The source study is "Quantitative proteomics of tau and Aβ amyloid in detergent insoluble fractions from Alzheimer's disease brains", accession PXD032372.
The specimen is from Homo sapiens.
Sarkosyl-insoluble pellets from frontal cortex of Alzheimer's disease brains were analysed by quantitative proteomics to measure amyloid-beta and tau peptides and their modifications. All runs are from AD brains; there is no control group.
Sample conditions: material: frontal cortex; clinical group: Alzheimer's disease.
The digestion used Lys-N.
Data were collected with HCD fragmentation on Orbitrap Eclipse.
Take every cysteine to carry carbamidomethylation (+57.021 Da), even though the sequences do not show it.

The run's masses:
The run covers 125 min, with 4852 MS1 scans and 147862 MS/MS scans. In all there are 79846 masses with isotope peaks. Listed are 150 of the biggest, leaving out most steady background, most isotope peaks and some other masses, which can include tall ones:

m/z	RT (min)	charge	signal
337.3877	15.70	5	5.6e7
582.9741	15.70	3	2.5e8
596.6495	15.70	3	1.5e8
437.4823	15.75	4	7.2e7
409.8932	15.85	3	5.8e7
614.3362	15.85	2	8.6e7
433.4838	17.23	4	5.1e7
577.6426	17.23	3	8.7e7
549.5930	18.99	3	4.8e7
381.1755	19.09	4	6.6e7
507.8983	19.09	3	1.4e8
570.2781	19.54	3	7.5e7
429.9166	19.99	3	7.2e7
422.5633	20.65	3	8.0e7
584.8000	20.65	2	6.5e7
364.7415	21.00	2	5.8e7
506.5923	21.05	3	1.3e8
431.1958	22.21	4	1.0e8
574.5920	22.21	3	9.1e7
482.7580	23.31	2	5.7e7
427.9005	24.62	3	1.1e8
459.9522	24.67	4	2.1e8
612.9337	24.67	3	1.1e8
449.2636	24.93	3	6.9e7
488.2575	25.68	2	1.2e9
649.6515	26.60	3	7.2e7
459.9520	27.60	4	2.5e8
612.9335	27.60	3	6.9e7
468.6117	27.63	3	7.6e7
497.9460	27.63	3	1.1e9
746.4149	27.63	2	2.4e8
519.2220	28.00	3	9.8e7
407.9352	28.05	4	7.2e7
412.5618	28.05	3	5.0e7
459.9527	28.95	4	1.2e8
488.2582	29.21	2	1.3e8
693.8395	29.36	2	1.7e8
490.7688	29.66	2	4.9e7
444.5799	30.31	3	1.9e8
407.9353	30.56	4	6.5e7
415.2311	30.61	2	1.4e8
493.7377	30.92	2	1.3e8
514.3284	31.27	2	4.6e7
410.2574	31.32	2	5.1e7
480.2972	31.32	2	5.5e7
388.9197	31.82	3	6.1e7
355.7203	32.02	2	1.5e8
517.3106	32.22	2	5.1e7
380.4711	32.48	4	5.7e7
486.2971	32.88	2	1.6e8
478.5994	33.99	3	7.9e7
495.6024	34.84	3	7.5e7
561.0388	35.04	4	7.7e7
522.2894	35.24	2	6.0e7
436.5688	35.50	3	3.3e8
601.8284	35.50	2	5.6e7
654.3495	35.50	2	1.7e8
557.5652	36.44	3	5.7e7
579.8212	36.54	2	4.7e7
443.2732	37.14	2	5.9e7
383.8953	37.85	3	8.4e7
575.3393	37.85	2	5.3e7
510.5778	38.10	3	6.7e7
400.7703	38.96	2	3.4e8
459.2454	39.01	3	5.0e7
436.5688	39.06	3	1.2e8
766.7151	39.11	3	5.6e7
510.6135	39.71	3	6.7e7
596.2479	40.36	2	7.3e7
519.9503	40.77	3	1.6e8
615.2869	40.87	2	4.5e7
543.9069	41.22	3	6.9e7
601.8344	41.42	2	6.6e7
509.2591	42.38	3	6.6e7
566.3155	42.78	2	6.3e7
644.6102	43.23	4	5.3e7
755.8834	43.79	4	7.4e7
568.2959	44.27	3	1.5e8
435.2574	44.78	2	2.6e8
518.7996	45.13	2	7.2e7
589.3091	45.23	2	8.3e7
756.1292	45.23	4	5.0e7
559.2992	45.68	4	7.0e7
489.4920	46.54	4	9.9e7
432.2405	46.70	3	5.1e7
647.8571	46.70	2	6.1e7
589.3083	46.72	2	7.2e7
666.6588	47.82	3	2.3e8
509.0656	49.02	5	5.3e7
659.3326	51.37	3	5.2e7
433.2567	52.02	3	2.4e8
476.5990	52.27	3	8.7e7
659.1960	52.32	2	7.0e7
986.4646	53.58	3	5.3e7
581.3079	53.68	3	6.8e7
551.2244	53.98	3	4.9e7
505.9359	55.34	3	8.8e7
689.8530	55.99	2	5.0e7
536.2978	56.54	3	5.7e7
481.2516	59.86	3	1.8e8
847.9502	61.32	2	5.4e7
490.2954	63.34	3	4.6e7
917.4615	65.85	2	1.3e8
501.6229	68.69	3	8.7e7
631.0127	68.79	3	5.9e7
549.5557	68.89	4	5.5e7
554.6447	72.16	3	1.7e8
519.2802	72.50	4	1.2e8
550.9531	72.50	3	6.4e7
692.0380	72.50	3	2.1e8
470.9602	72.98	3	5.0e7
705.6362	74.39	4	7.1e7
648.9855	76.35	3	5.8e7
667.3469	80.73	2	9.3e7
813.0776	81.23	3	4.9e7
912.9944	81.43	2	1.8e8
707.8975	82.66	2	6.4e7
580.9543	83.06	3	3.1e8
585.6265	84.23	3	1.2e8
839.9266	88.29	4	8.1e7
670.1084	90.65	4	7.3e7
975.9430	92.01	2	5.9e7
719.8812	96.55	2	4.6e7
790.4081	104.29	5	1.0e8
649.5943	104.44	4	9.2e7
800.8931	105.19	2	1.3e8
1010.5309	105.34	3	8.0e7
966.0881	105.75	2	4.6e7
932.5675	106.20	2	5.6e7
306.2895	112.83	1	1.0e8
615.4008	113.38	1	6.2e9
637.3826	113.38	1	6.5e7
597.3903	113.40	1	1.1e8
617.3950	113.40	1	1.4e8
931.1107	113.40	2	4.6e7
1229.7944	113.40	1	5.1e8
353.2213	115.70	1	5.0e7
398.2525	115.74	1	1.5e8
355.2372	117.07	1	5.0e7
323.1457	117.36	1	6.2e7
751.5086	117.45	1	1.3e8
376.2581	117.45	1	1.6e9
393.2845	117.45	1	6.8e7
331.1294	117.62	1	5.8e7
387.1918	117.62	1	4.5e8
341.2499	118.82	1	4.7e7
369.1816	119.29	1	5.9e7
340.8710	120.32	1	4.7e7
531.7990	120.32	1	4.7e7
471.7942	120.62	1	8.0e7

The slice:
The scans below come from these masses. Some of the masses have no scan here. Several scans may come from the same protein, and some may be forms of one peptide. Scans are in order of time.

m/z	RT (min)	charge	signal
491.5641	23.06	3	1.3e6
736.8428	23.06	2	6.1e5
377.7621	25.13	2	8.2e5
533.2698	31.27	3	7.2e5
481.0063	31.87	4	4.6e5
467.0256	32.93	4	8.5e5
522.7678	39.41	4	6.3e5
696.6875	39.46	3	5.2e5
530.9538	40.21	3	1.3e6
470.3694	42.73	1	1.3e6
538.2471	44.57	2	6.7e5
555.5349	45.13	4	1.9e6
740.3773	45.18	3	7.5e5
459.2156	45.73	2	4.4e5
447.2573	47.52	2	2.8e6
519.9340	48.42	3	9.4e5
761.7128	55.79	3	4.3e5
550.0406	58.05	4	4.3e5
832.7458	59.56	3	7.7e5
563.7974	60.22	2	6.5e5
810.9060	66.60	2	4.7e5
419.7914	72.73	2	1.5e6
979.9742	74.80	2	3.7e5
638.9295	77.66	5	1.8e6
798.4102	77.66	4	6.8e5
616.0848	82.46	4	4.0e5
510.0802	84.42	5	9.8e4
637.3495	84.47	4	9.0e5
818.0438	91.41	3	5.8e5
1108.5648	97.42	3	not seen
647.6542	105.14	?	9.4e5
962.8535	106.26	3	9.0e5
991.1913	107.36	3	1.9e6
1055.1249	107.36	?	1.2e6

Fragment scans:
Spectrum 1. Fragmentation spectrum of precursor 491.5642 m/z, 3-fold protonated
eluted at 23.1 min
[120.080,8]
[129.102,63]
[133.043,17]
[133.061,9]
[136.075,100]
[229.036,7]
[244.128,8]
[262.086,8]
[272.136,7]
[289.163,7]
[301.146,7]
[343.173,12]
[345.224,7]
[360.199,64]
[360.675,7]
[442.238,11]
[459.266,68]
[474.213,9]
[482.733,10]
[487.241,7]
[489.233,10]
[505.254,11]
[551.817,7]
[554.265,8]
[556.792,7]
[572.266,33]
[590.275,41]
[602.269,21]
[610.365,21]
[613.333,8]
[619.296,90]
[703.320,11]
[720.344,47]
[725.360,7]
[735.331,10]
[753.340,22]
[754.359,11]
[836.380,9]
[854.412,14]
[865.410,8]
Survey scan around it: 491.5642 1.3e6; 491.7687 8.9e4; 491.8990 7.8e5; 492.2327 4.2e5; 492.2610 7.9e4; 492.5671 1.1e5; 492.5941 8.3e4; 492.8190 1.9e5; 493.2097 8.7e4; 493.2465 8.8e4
Possible sequences:
1) KDSTGTYTCVARN, near certain, 99%
Protein: Neuronal cell adhesion molecule (NRCAM, Q92823)
Peak labels: 136.075 Imm-Y; 619.296 y5; 459.266 y4; 360.199 y3; 720.344 y6; 590.275 b6; 572.266 b6-H2O; 753.340 b7; 602.269 y5-NH3; 133.043 Imm-C(cam); 343.173 y3-NH3; 442.238 y4-NH3; 703.320 y6-NH3; 735.331 b7-H2O; 489.233 b5; 836.380 b8-H2O; 133.061 y1; 865.410 y7-H2O; 244.128 b2; 262.086 int. TC; 289.163 y2; 487.241 int. CVAR; 360.675 y6^2; 272.136 y2-NH3

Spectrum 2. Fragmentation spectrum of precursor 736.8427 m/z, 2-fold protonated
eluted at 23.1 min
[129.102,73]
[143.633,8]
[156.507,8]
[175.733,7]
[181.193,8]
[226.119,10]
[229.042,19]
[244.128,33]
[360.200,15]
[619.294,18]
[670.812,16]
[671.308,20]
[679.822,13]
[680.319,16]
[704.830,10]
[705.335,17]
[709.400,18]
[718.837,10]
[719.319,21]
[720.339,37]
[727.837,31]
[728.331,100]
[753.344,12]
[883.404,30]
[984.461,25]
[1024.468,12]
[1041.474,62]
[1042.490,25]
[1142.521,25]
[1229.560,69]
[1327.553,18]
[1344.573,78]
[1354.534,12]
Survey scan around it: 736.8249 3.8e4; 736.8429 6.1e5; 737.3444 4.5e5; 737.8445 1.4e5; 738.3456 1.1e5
The same neutral mass as scan 1, at another charge and at about the same time. The peaks in common include scan 1's b2, b7, y3, y5 and y6.
Possible sequences:
1) KDSTGTYTCVARN, near certain, 99%
Protein: Neuronal cell adhesion molecule (NRCAM, Q92823)
Peak labels: 728.331 prec-NH3^2; 1344.573 y12; 1229.560 y11; 1041.474 y9; 720.339 y6; 244.128 b2; 727.837 prec-H2O^2; 883.404 y7; 1142.521 y10; 984.461 y8; 619.294 y5; 1327.553 y12-NH3; 670.812 b12^2; 360.200 y3; 1024.468 y9-NH3; 753.344 b7; 226.119 b2-H2O

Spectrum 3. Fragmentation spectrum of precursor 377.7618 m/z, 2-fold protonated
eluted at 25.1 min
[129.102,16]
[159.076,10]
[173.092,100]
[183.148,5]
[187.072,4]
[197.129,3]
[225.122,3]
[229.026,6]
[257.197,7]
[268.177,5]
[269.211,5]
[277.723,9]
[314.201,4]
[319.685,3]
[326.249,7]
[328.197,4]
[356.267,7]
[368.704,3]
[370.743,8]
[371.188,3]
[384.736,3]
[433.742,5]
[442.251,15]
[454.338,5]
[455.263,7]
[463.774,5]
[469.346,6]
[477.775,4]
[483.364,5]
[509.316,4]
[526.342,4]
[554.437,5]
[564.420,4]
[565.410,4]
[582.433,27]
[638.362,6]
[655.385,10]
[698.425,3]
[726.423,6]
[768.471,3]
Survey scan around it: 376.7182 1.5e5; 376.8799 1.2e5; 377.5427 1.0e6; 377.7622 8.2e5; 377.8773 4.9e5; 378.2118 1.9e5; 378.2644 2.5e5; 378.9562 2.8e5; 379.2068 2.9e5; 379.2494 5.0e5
Possible sequences:
1) KKLLVPG, very likely, 90%
Protein: Vacuolar protein sorting-associated protein 29 (VPS29, Q9UBQ0)
Peak labels: 173.092 y2; 582.433 b5; 257.197 b2; 554.437 a5; 454.338 int. KLLV; 483.364 b4; 565.410 b5-NH3; 564.420 b5-H2O; 197.129 int. VP

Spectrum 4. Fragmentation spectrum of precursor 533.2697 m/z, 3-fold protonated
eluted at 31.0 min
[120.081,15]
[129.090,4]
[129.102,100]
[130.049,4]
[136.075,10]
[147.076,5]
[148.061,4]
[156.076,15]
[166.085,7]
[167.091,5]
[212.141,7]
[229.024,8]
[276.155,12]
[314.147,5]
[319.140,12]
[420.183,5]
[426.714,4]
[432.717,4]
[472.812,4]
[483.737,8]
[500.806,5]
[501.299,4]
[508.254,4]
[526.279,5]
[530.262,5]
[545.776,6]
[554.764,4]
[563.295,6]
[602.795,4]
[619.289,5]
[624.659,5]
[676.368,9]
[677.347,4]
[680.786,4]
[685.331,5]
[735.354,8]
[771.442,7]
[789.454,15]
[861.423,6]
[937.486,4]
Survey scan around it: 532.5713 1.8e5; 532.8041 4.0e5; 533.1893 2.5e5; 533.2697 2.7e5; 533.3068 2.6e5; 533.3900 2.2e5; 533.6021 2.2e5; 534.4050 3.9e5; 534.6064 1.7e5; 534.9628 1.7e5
Possible sequences:
1) KTLEQHDNIVTHY, near certain, 99%
Protein: General vesicular transport factor p115 (USO1, O60763)
Peak labels: 319.140 y2; 136.075 Imm-Y; 483.737 b8^2; 735.354 y12^2; 212.141 b2-H2O; 861.423 y7; 420.183 y3; 619.289 y10-H2O^2; 554.764 y9-H2O^2; 426.714 b7^2

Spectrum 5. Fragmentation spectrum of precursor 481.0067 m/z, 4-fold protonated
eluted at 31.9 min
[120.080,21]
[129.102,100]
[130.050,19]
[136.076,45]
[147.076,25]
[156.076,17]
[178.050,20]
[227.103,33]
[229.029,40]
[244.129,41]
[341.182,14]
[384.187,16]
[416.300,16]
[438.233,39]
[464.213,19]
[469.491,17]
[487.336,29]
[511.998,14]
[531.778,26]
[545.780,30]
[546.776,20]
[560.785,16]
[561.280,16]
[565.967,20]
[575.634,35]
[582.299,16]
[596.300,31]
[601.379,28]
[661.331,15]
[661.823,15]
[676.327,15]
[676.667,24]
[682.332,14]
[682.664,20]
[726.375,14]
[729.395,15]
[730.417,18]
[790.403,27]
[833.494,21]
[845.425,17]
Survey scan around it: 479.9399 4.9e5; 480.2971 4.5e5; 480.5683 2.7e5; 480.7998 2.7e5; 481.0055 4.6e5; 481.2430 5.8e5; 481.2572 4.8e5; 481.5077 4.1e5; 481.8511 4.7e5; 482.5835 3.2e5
Possible sequences:
1) KNVECARVYAENAIRK, very likely, 90%
Protein: Charged multivesicular body protein 1a (CHMP1A, Q9HD42)
Peak labels: 129.102 y1-H2O; 136.076 Imm-Y; 596.300 b10^2; 487.336 y4; 601.379 y5; 790.403 y13^2; 730.417 y6; 416.300 y3; 560.785 b9^2

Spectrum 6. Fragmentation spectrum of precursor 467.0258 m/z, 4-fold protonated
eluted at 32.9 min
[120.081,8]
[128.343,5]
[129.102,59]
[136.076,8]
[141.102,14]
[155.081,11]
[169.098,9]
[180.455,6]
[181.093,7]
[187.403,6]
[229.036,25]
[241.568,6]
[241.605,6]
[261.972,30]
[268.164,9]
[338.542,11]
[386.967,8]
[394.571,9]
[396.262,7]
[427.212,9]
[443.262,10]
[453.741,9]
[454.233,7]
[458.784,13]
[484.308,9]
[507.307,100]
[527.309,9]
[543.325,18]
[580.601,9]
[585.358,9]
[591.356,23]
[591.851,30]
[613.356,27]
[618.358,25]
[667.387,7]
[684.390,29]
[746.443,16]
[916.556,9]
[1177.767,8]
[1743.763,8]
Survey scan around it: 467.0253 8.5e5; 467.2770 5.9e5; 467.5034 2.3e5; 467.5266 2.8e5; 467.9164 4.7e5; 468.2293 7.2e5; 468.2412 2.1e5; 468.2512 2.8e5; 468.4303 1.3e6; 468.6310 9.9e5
Possible sequences:
1) KIIEEAPAPGIKSEVRK, very likely, 90%
Protein: Methylcrotonoyl-CoA carboxylase subunit alpha, mitochondrial (MCCC1, Q96RQ3)
Peak labels: 507.307 y9^2; 129.102 y1-H2O; 684.390 b6; 613.356 b5; 618.358 y5; 591.356 y11^2; 746.443 y6; 141.102 int. AP-CO; 458.784 y8^2; 338.542 y9^3; 155.081 int. PG; 484.308 b4; 268.164 int. PGI; 916.556 y8; 585.358 a5; 169.098 int. AP; 394.571 y11^3; 396.262 int. PGIK

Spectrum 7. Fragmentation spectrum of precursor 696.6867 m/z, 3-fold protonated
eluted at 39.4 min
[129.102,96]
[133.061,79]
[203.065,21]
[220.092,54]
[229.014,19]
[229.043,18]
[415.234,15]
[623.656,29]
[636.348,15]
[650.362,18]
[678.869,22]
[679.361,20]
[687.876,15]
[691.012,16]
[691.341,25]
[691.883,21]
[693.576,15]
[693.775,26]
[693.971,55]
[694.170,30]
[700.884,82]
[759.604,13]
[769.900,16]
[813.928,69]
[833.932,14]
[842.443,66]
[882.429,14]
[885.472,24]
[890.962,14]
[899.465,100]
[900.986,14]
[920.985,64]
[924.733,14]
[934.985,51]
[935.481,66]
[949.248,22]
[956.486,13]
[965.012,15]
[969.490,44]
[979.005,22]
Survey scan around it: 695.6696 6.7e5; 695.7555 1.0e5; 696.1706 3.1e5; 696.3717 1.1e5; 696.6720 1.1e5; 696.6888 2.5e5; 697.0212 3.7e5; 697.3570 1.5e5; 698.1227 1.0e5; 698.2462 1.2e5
Possible sequences:
1) KSSRERPPTFLTPEGNASN, very likely, 90%
Protein: Neuronal cell adhesion molecule (NRCAM, Q92823)
Peak labels: 899.465 b16^2; 700.884 b12^2; 133.061 y1; 813.928 b14^2; 935.481 b17^2+i; 842.443 b15^2; 220.092 y2; 934.985 b17^2; 969.490 b18-H2O^2; 691.341 prec-NH3^3+i; 203.065 y2-NH3; 691.883 b12-H2O^2; 650.362 b11^2; 691.012 prec-NH3^3; 833.932 b15-NH3^2

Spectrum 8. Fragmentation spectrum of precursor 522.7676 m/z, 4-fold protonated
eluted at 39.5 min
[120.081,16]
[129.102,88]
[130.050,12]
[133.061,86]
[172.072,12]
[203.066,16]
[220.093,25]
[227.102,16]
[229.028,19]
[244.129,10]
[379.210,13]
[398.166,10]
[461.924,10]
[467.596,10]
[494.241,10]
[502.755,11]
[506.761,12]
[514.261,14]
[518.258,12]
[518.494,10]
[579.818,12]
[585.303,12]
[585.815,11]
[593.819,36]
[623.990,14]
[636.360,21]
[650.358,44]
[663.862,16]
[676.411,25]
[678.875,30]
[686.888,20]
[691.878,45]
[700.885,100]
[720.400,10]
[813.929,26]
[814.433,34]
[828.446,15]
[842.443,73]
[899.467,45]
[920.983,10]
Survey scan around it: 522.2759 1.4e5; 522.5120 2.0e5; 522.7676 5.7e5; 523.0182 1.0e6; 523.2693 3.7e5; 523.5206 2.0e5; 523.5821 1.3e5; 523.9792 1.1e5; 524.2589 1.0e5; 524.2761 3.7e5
Same neutral mass as scan 7, in a different charge state and at about the same time. Shared peaks include scan 7's b11^2, b12^2, b14^2, b15^2, b16^2, y1 and y2.
Possible sequences:
1) KSSRERPPTFLTPEGNASN, very likely, 90%
Protein: Neuronal cell adhesion molecule (NRCAM, Q92823)
Peak labels: 700.885 b12^2; 133.061 y1; 842.443 b15^2; 691.878 b12-H2O^2; 899.467 b16^2; 650.358 b11^2; 593.819 b10^2; 814.433 b14^2+i; 813.929 b14^2; 220.093 y2; 203.066 y2-NH3; 227.102 int. PE; 120.081 Imm-F; 172.072 int. GN; 585.303 b10-NH3^2; 518.258 prec-H2O^4; 398.166 int. PEGN; 467.596 b12^3

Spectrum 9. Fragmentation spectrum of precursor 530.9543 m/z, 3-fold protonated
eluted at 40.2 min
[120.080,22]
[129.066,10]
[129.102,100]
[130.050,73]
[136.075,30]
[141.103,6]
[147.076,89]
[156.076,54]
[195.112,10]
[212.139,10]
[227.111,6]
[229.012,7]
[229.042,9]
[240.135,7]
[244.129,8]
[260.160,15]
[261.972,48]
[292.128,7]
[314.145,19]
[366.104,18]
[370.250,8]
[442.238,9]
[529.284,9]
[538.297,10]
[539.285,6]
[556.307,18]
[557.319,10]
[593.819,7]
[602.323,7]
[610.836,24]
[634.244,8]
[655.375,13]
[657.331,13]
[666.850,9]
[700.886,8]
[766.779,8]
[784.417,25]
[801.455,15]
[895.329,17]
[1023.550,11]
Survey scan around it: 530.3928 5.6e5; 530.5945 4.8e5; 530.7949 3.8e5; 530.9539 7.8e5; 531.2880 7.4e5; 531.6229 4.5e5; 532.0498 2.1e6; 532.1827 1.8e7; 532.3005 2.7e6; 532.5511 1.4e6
Possible sequences:
1) KLQGEVEKYQQLQ, near certain, 99%
Protein: Prefoldin subunit 6 (PFDN6, O15212)
Peak labels: 147.076 y1; 130.050 y1-NH3; 136.075 Imm-Y; 784.417 b7; 556.307 b5; 260.160 y2; 655.375 b6; 129.066 y1-H2O; 538.297 b9^2; 529.284 b9-H2O^2; 370.250 b3; 602.323 b10^2; 593.819 b10-NH3^2; 539.285 b5-NH3

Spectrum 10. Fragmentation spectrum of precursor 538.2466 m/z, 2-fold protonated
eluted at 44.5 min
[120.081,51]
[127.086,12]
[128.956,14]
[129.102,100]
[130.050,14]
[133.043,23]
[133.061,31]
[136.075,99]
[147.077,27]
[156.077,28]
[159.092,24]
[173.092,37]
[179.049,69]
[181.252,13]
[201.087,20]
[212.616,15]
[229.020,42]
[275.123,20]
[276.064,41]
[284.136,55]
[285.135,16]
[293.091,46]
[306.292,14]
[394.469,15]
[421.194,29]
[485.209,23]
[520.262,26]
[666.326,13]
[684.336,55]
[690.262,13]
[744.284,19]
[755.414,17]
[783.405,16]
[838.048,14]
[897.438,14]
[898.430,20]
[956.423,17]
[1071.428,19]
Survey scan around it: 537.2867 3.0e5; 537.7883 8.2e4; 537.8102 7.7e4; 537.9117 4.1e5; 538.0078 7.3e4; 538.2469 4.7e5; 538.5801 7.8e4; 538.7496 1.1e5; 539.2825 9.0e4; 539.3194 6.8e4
Possible sequences:
1) KTGYSFVNC, very likely, 90%
Protein: Elongation factor Ts, mitochondrial (TSFM, P43897)
Peak labels: 136.075 Imm-Y; 179.049 y1; 684.336 b6; 120.081 Imm-F; 293.091 y2; 276.064 y2-NH3; 133.043 Imm-C(cam); 755.414 a7; 783.405 b7; 666.326 b6-H2O

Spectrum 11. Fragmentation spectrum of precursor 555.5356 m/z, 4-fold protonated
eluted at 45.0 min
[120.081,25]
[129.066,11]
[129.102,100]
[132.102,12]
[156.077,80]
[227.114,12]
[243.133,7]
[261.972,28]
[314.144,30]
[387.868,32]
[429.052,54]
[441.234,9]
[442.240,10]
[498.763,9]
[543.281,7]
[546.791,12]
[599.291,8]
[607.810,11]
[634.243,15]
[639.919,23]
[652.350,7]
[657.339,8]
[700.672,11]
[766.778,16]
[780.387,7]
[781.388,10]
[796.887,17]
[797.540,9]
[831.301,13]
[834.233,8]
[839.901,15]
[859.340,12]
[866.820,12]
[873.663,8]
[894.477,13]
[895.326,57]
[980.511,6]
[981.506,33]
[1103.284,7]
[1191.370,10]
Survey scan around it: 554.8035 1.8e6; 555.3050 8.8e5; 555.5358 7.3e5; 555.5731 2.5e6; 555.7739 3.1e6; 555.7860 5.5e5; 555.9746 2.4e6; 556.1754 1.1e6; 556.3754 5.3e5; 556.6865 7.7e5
Possible sequences:
1) KPGLWHHQTEVSGTQTTAQL, toss-up, 60%
Protein: Neuronal cell adhesion molecule (NRCAM, Q92823), if the peptide is right
Peak labels: 132.102 y1; 607.810 b10^2; 657.339 b11^2; 599.291 b10-NH3^2; 243.133 y2-NH3; 543.281 b9^2

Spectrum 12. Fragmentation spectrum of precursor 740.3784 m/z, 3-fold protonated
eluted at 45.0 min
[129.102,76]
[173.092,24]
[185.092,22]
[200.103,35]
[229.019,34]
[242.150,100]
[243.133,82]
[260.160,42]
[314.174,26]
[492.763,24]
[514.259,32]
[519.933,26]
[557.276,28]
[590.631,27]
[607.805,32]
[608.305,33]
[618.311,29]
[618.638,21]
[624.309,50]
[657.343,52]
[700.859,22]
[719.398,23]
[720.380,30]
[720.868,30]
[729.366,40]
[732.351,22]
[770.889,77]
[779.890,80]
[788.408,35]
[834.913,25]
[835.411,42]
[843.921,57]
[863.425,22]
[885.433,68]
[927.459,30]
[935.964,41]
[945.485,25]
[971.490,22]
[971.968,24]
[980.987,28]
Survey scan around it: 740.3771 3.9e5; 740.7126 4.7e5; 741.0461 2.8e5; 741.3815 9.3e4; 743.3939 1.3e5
Possible sequences:
1) KPGLWHHQTEVSGTQTTAQL, very likely, 90%
Protein: Neuronal cell adhesion molecule (NRCAM, Q92823)
Peak labels: 242.150 y2-H2O; 243.133 y2-NH3; 779.890 b14^2; 770.889 b14-H2O^2; 885.433 b16-H2O^2; 843.921 b15^2; 657.343 b11^2; 835.411 b15-NH3^2; 260.160 y2; 935.964 b17-H2O^2; 729.366 b13^2; 200.103 int. AQ; 608.305 b10^2+i; 607.805 b10^2; 314.174 y3-NH3; 834.913 b15-H2O^2; 971.968 b18-NH3^2; 173.092 int. TA; 492.763 b8^2; 719.398 b6; 700.859 b12^2; 971.490 b18-H2O^2

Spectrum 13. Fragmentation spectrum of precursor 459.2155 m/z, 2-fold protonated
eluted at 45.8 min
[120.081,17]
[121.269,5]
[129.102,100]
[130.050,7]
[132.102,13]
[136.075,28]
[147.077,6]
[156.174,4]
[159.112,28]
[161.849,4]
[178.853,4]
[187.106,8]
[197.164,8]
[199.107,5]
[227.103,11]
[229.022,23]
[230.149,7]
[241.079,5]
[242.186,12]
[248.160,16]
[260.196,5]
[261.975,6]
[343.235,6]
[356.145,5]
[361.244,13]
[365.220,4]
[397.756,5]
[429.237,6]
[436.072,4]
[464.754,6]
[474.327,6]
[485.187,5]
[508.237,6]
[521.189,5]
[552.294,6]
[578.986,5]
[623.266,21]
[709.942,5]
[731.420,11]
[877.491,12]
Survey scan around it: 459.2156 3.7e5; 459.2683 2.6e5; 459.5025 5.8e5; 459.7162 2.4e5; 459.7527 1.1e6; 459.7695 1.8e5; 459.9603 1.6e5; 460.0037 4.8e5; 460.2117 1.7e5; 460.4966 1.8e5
Possible sequences:
1) KESYDYL, very likely, 90%
Protein: Vacuolar protein sorting-associated protein 29 (VPS29, Q9UBQ0)
Peak labels: 136.075 Imm-Y; 623.266 b5; 132.102 y1; 230.149 a2; 508.237 b4

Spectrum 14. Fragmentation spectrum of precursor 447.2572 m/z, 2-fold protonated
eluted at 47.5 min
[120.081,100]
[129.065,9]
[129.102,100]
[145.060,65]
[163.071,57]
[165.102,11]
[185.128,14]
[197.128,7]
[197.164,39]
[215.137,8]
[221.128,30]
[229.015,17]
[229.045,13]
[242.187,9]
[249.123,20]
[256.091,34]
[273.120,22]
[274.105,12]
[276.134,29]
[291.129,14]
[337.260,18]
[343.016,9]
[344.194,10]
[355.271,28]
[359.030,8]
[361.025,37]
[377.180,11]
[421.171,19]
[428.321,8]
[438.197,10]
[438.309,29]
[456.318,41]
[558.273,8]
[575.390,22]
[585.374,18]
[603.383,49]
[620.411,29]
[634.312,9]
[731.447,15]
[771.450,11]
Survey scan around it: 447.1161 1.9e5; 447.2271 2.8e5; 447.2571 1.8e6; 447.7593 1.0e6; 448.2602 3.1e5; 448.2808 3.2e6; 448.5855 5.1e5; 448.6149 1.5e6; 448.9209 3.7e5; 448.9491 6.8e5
Possible sequences:
1) KILTFQGS, near certain, 99%
Protein: Neuronal cell adhesion molecule (NRCAM, Q92823)
Peak labels: 120.081 Imm-F; 145.060 y2-H2O; 163.071 y2; 603.383 b5; 456.318 b4; 221.128 int. TF-CO; 438.309 b4-H2O; 276.134 int. FQ; 355.271 b3; 575.390 a5; 273.120 y3-H2O; 249.123 int. TF; 421.171 y4-NH3; 585.374 b5-H2O; 337.260 b3-H2O; 731.447 b6; 291.129 y3; 274.105 y3-NH3; 377.180 int. TFQ; 438.197 y4; 242.187 b2; 634.312 y6-H2O; 428.321 a4; 215.137 int. LT; 197.128 int. LT-H2O

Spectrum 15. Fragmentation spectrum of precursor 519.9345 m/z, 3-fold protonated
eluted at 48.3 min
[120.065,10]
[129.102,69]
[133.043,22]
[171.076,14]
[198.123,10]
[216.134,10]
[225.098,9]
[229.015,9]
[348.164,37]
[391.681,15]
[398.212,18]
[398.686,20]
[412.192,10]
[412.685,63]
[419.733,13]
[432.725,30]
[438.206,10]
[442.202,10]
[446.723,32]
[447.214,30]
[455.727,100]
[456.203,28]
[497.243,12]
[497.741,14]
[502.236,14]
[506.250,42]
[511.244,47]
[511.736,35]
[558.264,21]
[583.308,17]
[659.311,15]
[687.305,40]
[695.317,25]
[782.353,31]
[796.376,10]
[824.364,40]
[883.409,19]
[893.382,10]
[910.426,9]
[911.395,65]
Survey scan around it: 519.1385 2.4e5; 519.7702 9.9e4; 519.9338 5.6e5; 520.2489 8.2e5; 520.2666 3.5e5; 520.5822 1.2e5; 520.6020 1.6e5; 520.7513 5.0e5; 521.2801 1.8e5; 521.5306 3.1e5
Possible sequences:
1) KIQHILCTGNLCT, toss-up, 60%
Protein: Vacuolar protein sorting-associated protein 29 (VPS29, Q9UBQ0), if the peptide is right
Peak labels: 133.043 Imm-C(cam); 583.308 b10^2; 120.065 y1

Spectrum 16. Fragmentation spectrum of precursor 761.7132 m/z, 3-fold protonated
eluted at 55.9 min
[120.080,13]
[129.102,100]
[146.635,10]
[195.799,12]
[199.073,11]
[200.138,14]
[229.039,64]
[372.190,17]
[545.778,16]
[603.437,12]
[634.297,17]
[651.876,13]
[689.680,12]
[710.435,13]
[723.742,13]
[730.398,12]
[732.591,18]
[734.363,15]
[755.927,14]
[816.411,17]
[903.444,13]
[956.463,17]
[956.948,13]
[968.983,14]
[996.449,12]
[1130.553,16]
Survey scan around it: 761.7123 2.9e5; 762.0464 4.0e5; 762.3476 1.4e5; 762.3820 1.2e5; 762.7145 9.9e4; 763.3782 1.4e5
Possible sequences:
1) KQDPFQESGLHLSPTAAEAKE, very likely, 90%
Protein: Na(+)/H(+) exchange regulatory cofactor NHE-RF2 (NHERF2, Q15599)
Peak labels: 372.190 b3; 634.297 b11^2; 816.411 y8; 956.463 y18^2; 1130.553 b10; 734.363 b13^2; 968.983 b18^2; 903.444 y9; 120.080 b2-H2O^2

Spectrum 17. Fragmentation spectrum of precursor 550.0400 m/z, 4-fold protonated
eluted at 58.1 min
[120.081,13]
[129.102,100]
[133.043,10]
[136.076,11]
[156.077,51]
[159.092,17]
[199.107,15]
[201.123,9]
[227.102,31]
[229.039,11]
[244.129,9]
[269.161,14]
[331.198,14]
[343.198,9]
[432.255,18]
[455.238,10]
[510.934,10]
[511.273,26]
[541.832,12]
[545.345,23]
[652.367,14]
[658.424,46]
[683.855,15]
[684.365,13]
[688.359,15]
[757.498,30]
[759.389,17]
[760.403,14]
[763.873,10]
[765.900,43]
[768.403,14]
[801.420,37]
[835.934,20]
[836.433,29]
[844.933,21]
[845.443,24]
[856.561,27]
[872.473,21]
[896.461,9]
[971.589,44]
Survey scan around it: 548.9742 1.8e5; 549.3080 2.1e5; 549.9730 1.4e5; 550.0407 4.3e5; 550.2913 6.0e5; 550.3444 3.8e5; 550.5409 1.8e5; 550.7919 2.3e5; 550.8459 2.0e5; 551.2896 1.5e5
Possible sequences:
1) KKALETCGGDLKQAEIWLH, very likely, 90%
Protein: Elongation factor Ts, mitochondrial (TSFM, P43897)
Peak labels: 129.102 b2^2; 156.077 y1; 159.092 Imm-W; 683.855 y12^2; 269.161 y2; 768.403 y6; 455.238 y3; 133.043 Imm-C(cam); 763.873 y13^2; 896.461 y7
Another precursor seems to contribute: KDVVILGRSL, charge 2, m/z 550.34; its peaks: 244.129 b2; 343.198 b3; 432.255 y4; 658.424 y6; 856.561 y8; 971.589 y9

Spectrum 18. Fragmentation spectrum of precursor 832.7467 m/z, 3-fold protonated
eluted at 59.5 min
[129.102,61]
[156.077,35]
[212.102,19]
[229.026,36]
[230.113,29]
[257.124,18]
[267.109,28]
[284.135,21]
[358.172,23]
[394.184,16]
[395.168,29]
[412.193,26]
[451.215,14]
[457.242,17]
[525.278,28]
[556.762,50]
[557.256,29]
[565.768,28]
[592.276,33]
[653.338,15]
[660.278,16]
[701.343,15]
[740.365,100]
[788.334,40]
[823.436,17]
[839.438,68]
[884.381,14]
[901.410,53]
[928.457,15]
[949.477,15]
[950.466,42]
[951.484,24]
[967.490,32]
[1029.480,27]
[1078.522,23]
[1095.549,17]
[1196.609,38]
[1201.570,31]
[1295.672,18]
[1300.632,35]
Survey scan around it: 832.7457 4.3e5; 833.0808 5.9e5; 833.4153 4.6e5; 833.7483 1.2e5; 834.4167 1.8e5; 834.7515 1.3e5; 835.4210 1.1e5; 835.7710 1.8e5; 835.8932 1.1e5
Possible sequences:
1) KCQNEQLQTAVTQQVSQIQQH, near certain, 99%
Protein: General vesicular transport factor p115 (USO1, O60763)
Peak labels: 740.365 y6; 839.438 y7; 901.410 b7; 556.762 b9-H2O^2; 950.466 y8-NH3; 788.334 b6; 1196.609 y10; 156.077 y1; 1300.632 b11; 592.276 b10-H2O^2; 967.490 y8; 1201.570 b10; 557.256 b9-NH3^2; 230.113 int. QT; 395.168 y3-NH3; 267.109 y2-NH3; 525.278 y4; 565.768 b9^2; 1029.480 b8; 412.193 y3; 358.172 int. TQQ; 1078.522 y9-NH3; 284.135 y2; 212.102 int. QT-H2O; 257.124 int. QQ; 1295.672 y11; 457.242 int. VTQQ; 1095.549 y9; 394.184 y3-H2O; 660.278 b5; 701.343 b12^2; 949.477 y8-H2O; 653.338 y5; 884.381 b7-NH3; 451.215 b7^2

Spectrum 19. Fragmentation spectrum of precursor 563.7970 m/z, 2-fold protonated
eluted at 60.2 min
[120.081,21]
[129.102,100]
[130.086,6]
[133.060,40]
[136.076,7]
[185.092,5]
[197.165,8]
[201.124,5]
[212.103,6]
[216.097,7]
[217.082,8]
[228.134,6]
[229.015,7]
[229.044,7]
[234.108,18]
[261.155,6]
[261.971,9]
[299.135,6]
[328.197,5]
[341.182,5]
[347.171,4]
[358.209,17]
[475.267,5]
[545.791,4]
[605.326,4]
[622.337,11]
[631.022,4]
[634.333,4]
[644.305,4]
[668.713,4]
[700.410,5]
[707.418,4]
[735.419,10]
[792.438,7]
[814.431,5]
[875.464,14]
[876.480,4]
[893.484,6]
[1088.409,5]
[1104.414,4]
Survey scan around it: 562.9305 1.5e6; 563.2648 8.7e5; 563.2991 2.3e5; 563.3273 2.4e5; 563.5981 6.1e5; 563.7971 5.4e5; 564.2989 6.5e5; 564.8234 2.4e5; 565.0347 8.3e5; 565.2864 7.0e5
Possible sequences:
1) KAQFFLGTTN, near certain, 99%
Protein: Armadillo repeat-containing protein 1 (ARMC1, Q9NVT9)
Peak labels: 133.060 y1; 120.081 Imm-F; 234.108 y2; 622.337 b5; 735.419 b6; 217.082 y2-NH3; 792.438 b7; 216.097 y2-H2O; 893.484 b8; 475.267 b4; 328.197 b3; 347.171 int. AQF; 707.418 a6

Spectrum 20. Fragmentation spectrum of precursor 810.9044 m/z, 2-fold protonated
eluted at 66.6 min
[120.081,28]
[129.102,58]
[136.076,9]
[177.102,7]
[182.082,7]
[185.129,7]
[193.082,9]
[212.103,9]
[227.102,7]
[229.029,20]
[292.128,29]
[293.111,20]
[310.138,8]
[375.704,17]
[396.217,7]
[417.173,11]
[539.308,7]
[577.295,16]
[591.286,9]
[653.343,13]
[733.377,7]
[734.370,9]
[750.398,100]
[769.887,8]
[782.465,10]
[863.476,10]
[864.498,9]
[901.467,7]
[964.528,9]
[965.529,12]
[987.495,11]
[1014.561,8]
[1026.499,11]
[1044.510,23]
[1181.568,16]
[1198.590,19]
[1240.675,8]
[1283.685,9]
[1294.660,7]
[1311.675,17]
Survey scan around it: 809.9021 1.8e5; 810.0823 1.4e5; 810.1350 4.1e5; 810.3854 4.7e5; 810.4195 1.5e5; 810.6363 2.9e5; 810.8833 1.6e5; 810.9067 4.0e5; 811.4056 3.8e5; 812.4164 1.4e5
Possible sequences:
1) KPLNGFESNGPGLQY, very likely, 90%
Protein: Neuronal cell adhesion molecule (NRCAM, Q92823)
Peak labels: 292.128 y2-H2O; 120.081 Imm-F; 1044.510 b10; 293.111 y2-NH3; 1198.590 b12; 1311.675 b13; 577.295 y5; 1181.568 b12-NH3; 987.495 b9; 1026.499 b10-H2O; 136.076 Imm-Y; 591.286 b12-NH3^2; 212.103 int. GPG; 1283.685 a13; 310.138 y2; 1294.660 b13-NH3; 182.082 y1

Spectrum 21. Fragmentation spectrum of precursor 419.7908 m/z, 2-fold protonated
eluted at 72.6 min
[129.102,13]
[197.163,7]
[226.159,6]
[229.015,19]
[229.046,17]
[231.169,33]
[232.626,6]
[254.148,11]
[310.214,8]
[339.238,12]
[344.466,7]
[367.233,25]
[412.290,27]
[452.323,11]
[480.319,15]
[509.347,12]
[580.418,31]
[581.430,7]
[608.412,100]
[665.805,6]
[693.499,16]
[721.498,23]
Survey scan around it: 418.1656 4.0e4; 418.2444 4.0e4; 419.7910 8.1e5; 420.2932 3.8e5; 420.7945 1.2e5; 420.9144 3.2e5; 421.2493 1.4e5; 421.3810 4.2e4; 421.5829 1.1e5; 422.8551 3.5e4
Possible sequences:
1) LKGIPVLV, toss-up, 45%
2) KLLGPVLV, long shot, 35%
More than one sequence is compatible with the scan.
Peak labels under the best match: 608.412 b6; 231.169 y2; 580.418 a6; 412.290 b4; 367.233 int. GIPV; 721.498 b7; 693.499 a7; 509.347 b5; 310.214 int. IPV

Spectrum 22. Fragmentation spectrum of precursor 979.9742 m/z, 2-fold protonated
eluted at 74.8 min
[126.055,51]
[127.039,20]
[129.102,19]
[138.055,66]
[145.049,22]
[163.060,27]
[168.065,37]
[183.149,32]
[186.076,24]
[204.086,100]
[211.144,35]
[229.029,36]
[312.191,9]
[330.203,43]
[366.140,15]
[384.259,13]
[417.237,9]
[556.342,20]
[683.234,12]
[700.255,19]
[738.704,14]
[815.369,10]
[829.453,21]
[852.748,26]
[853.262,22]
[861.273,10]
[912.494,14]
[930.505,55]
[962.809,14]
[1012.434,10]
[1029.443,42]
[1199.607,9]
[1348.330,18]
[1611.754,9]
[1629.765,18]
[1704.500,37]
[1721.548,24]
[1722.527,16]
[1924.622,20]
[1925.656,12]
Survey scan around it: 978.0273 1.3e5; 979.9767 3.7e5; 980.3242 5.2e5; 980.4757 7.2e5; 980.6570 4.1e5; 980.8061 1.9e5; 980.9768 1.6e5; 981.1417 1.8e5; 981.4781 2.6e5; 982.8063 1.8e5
Possible sequences:
1) KSVQLSWTPGDDNNSPIT, very likely, 90%
Protein: Neuronal cell adhesion molecule (NRCAM, Q92823)
Peak labels: 930.505 b8; 330.203 y3; 1029.443 y10; 829.453 b7; 556.342 b5; 1629.765 b15; 912.494 b8-H2O; 815.369 b15^2; 1012.434 y10-NH3; 1611.754 b15-H2O; 312.191 y3-H2O; 1199.607 b11; 417.237 y4

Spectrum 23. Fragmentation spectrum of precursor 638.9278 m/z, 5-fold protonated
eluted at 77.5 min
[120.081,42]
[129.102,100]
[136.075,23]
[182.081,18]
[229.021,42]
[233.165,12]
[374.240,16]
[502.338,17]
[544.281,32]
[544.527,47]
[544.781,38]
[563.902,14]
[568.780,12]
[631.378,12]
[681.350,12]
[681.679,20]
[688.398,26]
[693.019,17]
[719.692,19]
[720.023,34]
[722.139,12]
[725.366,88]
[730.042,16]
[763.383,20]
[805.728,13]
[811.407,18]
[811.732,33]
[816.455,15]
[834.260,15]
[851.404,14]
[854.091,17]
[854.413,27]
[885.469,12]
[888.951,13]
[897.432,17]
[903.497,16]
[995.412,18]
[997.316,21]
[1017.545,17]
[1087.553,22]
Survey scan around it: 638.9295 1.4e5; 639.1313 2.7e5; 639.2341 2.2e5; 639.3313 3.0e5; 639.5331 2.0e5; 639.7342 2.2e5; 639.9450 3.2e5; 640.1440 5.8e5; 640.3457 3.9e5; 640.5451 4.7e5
Possible sequences:
1) KLLFEGAGSNPGDKTLEDRFFEHEVKLN, very likely, 90%
Protein: V-type proton ATPase subunit d 1 (ATP6V0D1, P61421)
Peak labels: 725.366 y18^3; 120.081 Imm-F; 688.398 b6; 1087.553 y18^2; 763.383 y19^3; 811.407 y21^3; 693.019 y17^3; 854.091 y23^3; 502.338 b4; 1017.545 b10; 903.497 b9; 374.240 y3; 816.455 b8; 888.951 y14^2; 885.469 b9-H2O; 631.378 b5

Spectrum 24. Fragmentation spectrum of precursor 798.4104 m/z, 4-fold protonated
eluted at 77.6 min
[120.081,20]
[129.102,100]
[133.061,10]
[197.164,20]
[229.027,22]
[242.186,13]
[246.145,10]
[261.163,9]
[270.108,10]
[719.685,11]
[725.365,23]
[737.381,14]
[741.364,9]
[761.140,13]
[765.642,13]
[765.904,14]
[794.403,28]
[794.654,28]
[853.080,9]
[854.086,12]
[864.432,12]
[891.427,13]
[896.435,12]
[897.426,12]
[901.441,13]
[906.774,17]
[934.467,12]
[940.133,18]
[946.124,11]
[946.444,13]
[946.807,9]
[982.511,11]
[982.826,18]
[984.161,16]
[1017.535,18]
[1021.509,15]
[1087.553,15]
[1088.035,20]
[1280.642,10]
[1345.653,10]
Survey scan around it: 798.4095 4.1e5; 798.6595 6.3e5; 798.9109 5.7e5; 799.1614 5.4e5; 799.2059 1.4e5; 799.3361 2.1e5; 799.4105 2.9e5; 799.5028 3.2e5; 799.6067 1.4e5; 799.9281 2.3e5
Same neutral mass as scan 23, at another charge and at about the same time. Shared peaks include that scan's b10, y18^2, y18^3 and y23^3.
Possible sequences:
1) KLLFEGAGSNPGDKTLEDRFFEHEVKLN, very likely, 90%
Protein: V-type proton ATPase subunit d 1 (ATP6V0D1, P61421)
Peak labels: 725.365 y18^3; 120.081 Imm-F; 1017.535 b10; 906.774 b24^3; 1087.553 y18^2; 1021.509 y27^3; 242.186 b2; 854.086 y23^3; 946.124 y25^3; 982.511 b26^3; 246.145 y2; 1280.642 y23^2; 133.061 y1; 270.108 int. PGD

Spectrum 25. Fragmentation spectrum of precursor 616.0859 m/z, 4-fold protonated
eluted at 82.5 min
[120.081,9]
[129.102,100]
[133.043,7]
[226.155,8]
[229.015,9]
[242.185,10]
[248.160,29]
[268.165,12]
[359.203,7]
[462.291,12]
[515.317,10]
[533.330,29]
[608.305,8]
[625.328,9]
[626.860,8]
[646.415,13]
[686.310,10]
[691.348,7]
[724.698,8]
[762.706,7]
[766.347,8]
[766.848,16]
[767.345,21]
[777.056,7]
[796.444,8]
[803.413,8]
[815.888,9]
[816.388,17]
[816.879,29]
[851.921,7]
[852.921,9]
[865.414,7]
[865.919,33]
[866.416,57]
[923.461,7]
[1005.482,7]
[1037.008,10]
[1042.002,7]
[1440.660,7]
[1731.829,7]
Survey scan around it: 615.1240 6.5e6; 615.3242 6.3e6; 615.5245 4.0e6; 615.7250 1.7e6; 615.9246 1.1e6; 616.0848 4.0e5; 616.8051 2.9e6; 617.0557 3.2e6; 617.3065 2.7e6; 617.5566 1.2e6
Possible sequences:
1) KPRISWLTNGVPIEIAPDDPSR, toss-up, 60%
Protein: Neuronal cell adhesion molecule (NRCAM, Q92823), if the peptide is right
Peak labels: 686.310 y6; 226.155 b2; 796.444 b14^2; 626.860 b11^2; 359.203 y3

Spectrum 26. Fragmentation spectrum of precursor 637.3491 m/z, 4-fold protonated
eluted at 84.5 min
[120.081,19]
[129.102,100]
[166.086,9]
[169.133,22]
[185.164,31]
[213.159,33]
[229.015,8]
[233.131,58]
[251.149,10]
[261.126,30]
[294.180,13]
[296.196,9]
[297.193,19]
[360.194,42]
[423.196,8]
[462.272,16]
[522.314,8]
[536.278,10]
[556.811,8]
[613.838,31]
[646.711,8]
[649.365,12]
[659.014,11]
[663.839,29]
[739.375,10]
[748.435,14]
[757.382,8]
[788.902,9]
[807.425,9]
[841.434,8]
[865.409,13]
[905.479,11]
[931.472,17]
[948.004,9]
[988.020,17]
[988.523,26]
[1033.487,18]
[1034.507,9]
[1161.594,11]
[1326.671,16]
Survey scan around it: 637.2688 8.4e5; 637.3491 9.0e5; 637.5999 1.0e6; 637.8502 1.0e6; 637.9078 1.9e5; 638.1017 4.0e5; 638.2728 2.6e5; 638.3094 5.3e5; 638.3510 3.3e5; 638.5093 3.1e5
Possible sequences:
1) M[Oxidation]LVLVLGDLHIPHRCNSLPAKF, very likely, 90%
Protein: Vacuolar protein sorting-associated protein 29 (VPS29, Q9UBQ0)
Peak labels: 233.131 a2; 360.194 b3; 261.126 b2; 663.839 y11^2; 988.523 y17^2+i; 120.081 Imm-F; 297.193 int. PAK; 931.472 y16^2; 988.020 y17^2; 462.272 y4; 1326.671 y11; 294.180 y2; 659.014 y17^3; 296.196 b3-CH4SO; 788.902 y13^2; 166.086 y1; 423.196 int. GDLH

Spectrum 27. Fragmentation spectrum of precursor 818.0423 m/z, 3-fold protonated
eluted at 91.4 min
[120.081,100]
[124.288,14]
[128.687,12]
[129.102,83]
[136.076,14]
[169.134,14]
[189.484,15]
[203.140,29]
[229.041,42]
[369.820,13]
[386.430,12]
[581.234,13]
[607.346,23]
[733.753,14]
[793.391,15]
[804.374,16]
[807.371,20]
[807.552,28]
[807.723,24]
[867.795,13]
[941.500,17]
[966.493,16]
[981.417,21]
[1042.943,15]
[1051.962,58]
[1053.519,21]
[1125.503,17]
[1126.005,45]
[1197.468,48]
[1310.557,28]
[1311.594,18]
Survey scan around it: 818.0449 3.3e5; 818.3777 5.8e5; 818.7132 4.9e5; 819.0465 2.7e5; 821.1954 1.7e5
Possible sequences:
1) KSSDASACSSSEISDSFVKEFLA, toss-up, 60%
Protein: Isoform 6 of cAMP-dependent protein kinase catalytic subunit beta (PRKACB, P22694-6), if the peptide is right
Peak labels: 120.081 Imm-F; 1051.962 b20^2; 1197.468 b12; 203.140 y2; 1310.557 b13; 607.346 y5; 1125.503 b21^2

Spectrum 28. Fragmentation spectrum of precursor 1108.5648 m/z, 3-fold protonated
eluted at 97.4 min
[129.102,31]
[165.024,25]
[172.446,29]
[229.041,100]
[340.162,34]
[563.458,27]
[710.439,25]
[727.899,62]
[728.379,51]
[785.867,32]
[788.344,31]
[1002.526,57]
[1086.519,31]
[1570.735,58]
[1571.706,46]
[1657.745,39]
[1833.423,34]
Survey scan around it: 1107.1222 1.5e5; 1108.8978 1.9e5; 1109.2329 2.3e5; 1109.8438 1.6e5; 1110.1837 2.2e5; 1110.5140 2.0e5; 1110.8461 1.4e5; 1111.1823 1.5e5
Possible sequences:
1) KAAPYWITAPQNLVLSPGEDGTLICRANGNP, toss-up, 60%
Protein: Neuronal cell adhesion molecule (NRCAM, Q92823), if the peptide is right
Peak labels: 727.899 b13^2; 1570.735 y15; 1002.526 b9; 1657.745 y16; 340.162 int. PQN; 785.867 y15^2; 788.344 y7

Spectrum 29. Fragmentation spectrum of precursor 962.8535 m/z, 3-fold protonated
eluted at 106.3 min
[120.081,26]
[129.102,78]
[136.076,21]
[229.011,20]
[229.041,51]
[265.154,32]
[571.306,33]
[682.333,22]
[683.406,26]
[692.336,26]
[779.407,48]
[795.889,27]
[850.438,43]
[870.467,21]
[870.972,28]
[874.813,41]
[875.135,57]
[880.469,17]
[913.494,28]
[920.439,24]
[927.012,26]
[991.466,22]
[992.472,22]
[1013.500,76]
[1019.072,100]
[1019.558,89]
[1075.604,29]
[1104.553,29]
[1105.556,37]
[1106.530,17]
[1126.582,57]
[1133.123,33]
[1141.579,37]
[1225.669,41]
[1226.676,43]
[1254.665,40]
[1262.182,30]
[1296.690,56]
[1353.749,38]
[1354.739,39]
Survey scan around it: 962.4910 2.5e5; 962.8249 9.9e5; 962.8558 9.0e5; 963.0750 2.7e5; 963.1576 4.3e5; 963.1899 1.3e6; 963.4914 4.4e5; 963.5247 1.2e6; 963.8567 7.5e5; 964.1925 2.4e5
Possible sequences:
1) KLEAQLTENNIVKEELALLDGSNVVF, very likely, 90%
Protein: Prefoldin subunit 6 (PFDN6, O15212)
Peak labels: 1019.072 b18^2; 850.438 y8; 1226.676 a11; 1254.665 b11; 1353.749 b12; 1141.579 b10; 571.306 b10^2; 1133.123 b20^2; 265.154 y2; 1262.182 b23^2; 1075.604 b19^2; 913.494 b8; 870.972 b15^2+i; 927.012 b16^2; 120.081 Imm-F; 683.406 b6; 870.467 b15^2
Another precursor seems to contribute: KQGQYSPMAIEEQVAVIYAGVRGYLD, charge 3, m/z 962.49; its peaks: 692.336 b6; 779.407 y7; 920.439 b8; 991.466 b9; 1104.553 b10; 1225.669 y11

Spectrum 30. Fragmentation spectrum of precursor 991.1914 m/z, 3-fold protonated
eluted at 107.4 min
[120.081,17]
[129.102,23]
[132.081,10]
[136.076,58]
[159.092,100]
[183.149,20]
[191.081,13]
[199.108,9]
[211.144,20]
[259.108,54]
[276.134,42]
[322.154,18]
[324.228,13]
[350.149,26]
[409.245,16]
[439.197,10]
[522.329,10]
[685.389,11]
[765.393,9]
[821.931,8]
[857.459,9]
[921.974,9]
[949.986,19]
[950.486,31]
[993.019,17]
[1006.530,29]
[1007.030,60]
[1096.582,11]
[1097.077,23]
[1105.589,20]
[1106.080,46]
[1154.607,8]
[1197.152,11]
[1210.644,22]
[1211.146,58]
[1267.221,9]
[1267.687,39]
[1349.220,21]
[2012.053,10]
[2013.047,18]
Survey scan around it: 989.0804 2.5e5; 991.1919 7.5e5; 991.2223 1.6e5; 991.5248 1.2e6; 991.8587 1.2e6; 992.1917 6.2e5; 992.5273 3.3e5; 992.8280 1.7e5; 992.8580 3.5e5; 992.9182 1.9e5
Possible sequences:
1) KEELRGNVLSLECIAEGLPTPIIYWA, toss-up, 60%
Protein: Neuronal cell adhesion molecule (NRCAM, Q92823), if the peptide is right
Peak labels: 159.092 Imm-W; 1007.030 b18^2+i; 1211.146 b22^2+i; 136.076 Imm-Y; 276.134 y2; 950.486 b17^2+i; 1006.530 b18^2; 1097.077 b20-NH3^2; 1210.644 b22^2; 1105.589 b20^2; 949.986 b17^2; 2013.047 b18+i; 409.245 int. LPTP; 324.228 int. PII; 1096.582 b20-H2O^2; 685.389 int. PTPIIY; 2012.053 b18; 439.197 y3; 522.329 int. PTPII

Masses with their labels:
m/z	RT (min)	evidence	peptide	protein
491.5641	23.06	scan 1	KDSTGTYTCVARN	NRCAM
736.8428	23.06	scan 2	KDSTGTYTCVARN	NRCAM
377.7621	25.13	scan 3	KKLLVPG	VPS29
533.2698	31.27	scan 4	KTLEQHDNIVTHY	USO1
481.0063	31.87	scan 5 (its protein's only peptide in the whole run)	KNVECARVYAENAIRK	CHMP1A (rests on one peptide)
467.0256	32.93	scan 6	KIIEEAPAPGIKSEVRK	MCCC1
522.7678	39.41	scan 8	KSSRERPPTFLTPEGNASN	NRCAM
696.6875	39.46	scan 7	KSSRERPPTFLTPEGNASN	NRCAM
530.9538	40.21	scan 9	KLQGEVEKYQQLQ	PFDN6
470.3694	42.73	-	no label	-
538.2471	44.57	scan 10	KTGYSFVNC	TSFM
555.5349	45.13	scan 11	KPGLWHHQTEVSGTQTTAQL (uncertain)	NRCAM, if the peptide is right
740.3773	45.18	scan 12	KPGLWHHQTEVSGTQTTAQL	NRCAM
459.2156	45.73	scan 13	KESYDYL	VPS29
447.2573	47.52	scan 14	KILTFQGS	NRCAM
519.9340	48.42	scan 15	KIQHILCTGNLCT (uncertain)	VPS29, if the peptide is right
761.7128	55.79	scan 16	KQDPFQESGLHLSPTAAEAKE	NHERF2
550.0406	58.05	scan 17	KKALETCGGDLKQAEIWLH	TSFM
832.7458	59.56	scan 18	KCQNEQLQTAVTQQVSQIQQH	USO1
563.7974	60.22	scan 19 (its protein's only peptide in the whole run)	KAQFFLGTTN	ARMC1 (rests on one peptide)
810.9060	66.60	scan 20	KPLNGFESNGPGLQY	NRCAM
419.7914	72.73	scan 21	LKGIPVLV (only a guess)	-
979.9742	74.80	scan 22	KSVQLSWTPGDDNNSPIT	NRCAM
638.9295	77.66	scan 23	KLLFEGAGSNPGDKTLEDRFFEHEVKLN	ATP6V0D1
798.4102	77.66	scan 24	KLLFEGAGSNPGDKTLEDRFFEHEVKLN	ATP6V0D1
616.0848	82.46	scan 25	KPRISWLTNGVPIEIAPDDPSR (uncertain)	NRCAM, if the peptide is right
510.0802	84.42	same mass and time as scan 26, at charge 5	M[Oxidation]LVLVLGDLHIPHRCNSLPAKF	VPS29
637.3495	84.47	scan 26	M[Oxidation]LVLVLGDLHIPHRCNSLPAKF	VPS29
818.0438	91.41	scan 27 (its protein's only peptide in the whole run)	KSSDASACSSSEISDSFVKEFLA (uncertain)	PRKACB, if the peptide is right (rests on one peptide)
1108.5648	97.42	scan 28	KAAPYWITAPQNLVLSPGEDGTLICRANGNP (uncertain)	NRCAM, if the peptide is right
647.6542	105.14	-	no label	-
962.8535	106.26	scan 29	KLEAQLTENNIVKEELALLDGSNVVF	PFDN6
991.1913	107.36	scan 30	KEELRGNVLSLECIAEGLPTPIIYWA (uncertain)	NRCAM, if the peptide is right
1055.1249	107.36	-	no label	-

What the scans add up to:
- Scans 1, 2, 7, 8, 12, 14, 20 and 22: 6 peptides of Neuronal cell adhesion molecule (NRCAM, Q92823). These scans cover residues 261-279, 517-529, 661-678, 690-709, 768-782 and 902-909 of its 1304 residues. Scans 11, 25, 28 and 30 may belong here too.
- Scans 3, 13 and 26: 3 peptides of Vacuolar protein sorting-associated protein 29 (VPS29, Q9UBQ0). These scans cover residues 1-29 and 43-49 of its 182 residues. Scan 15 may belong here too.
- Scans 4 and 18: 2 peptides of General vesicular transport factor p115 (USO1, O60763). These scans cover residues 643-655 and 677-697 of its 962 residues.
- Scans 9 and 29: 2 peptides of Prefoldin subunit 6 (PFDN6, O15212). These scans cover residues 8-20 and 32-57 of its 129 residues.
- Scans 10 and 17: 2 peptides of Elongation factor Ts, mitochondrial (TSFM, P43897). These scans cover residues 56-83 of its 325 residues.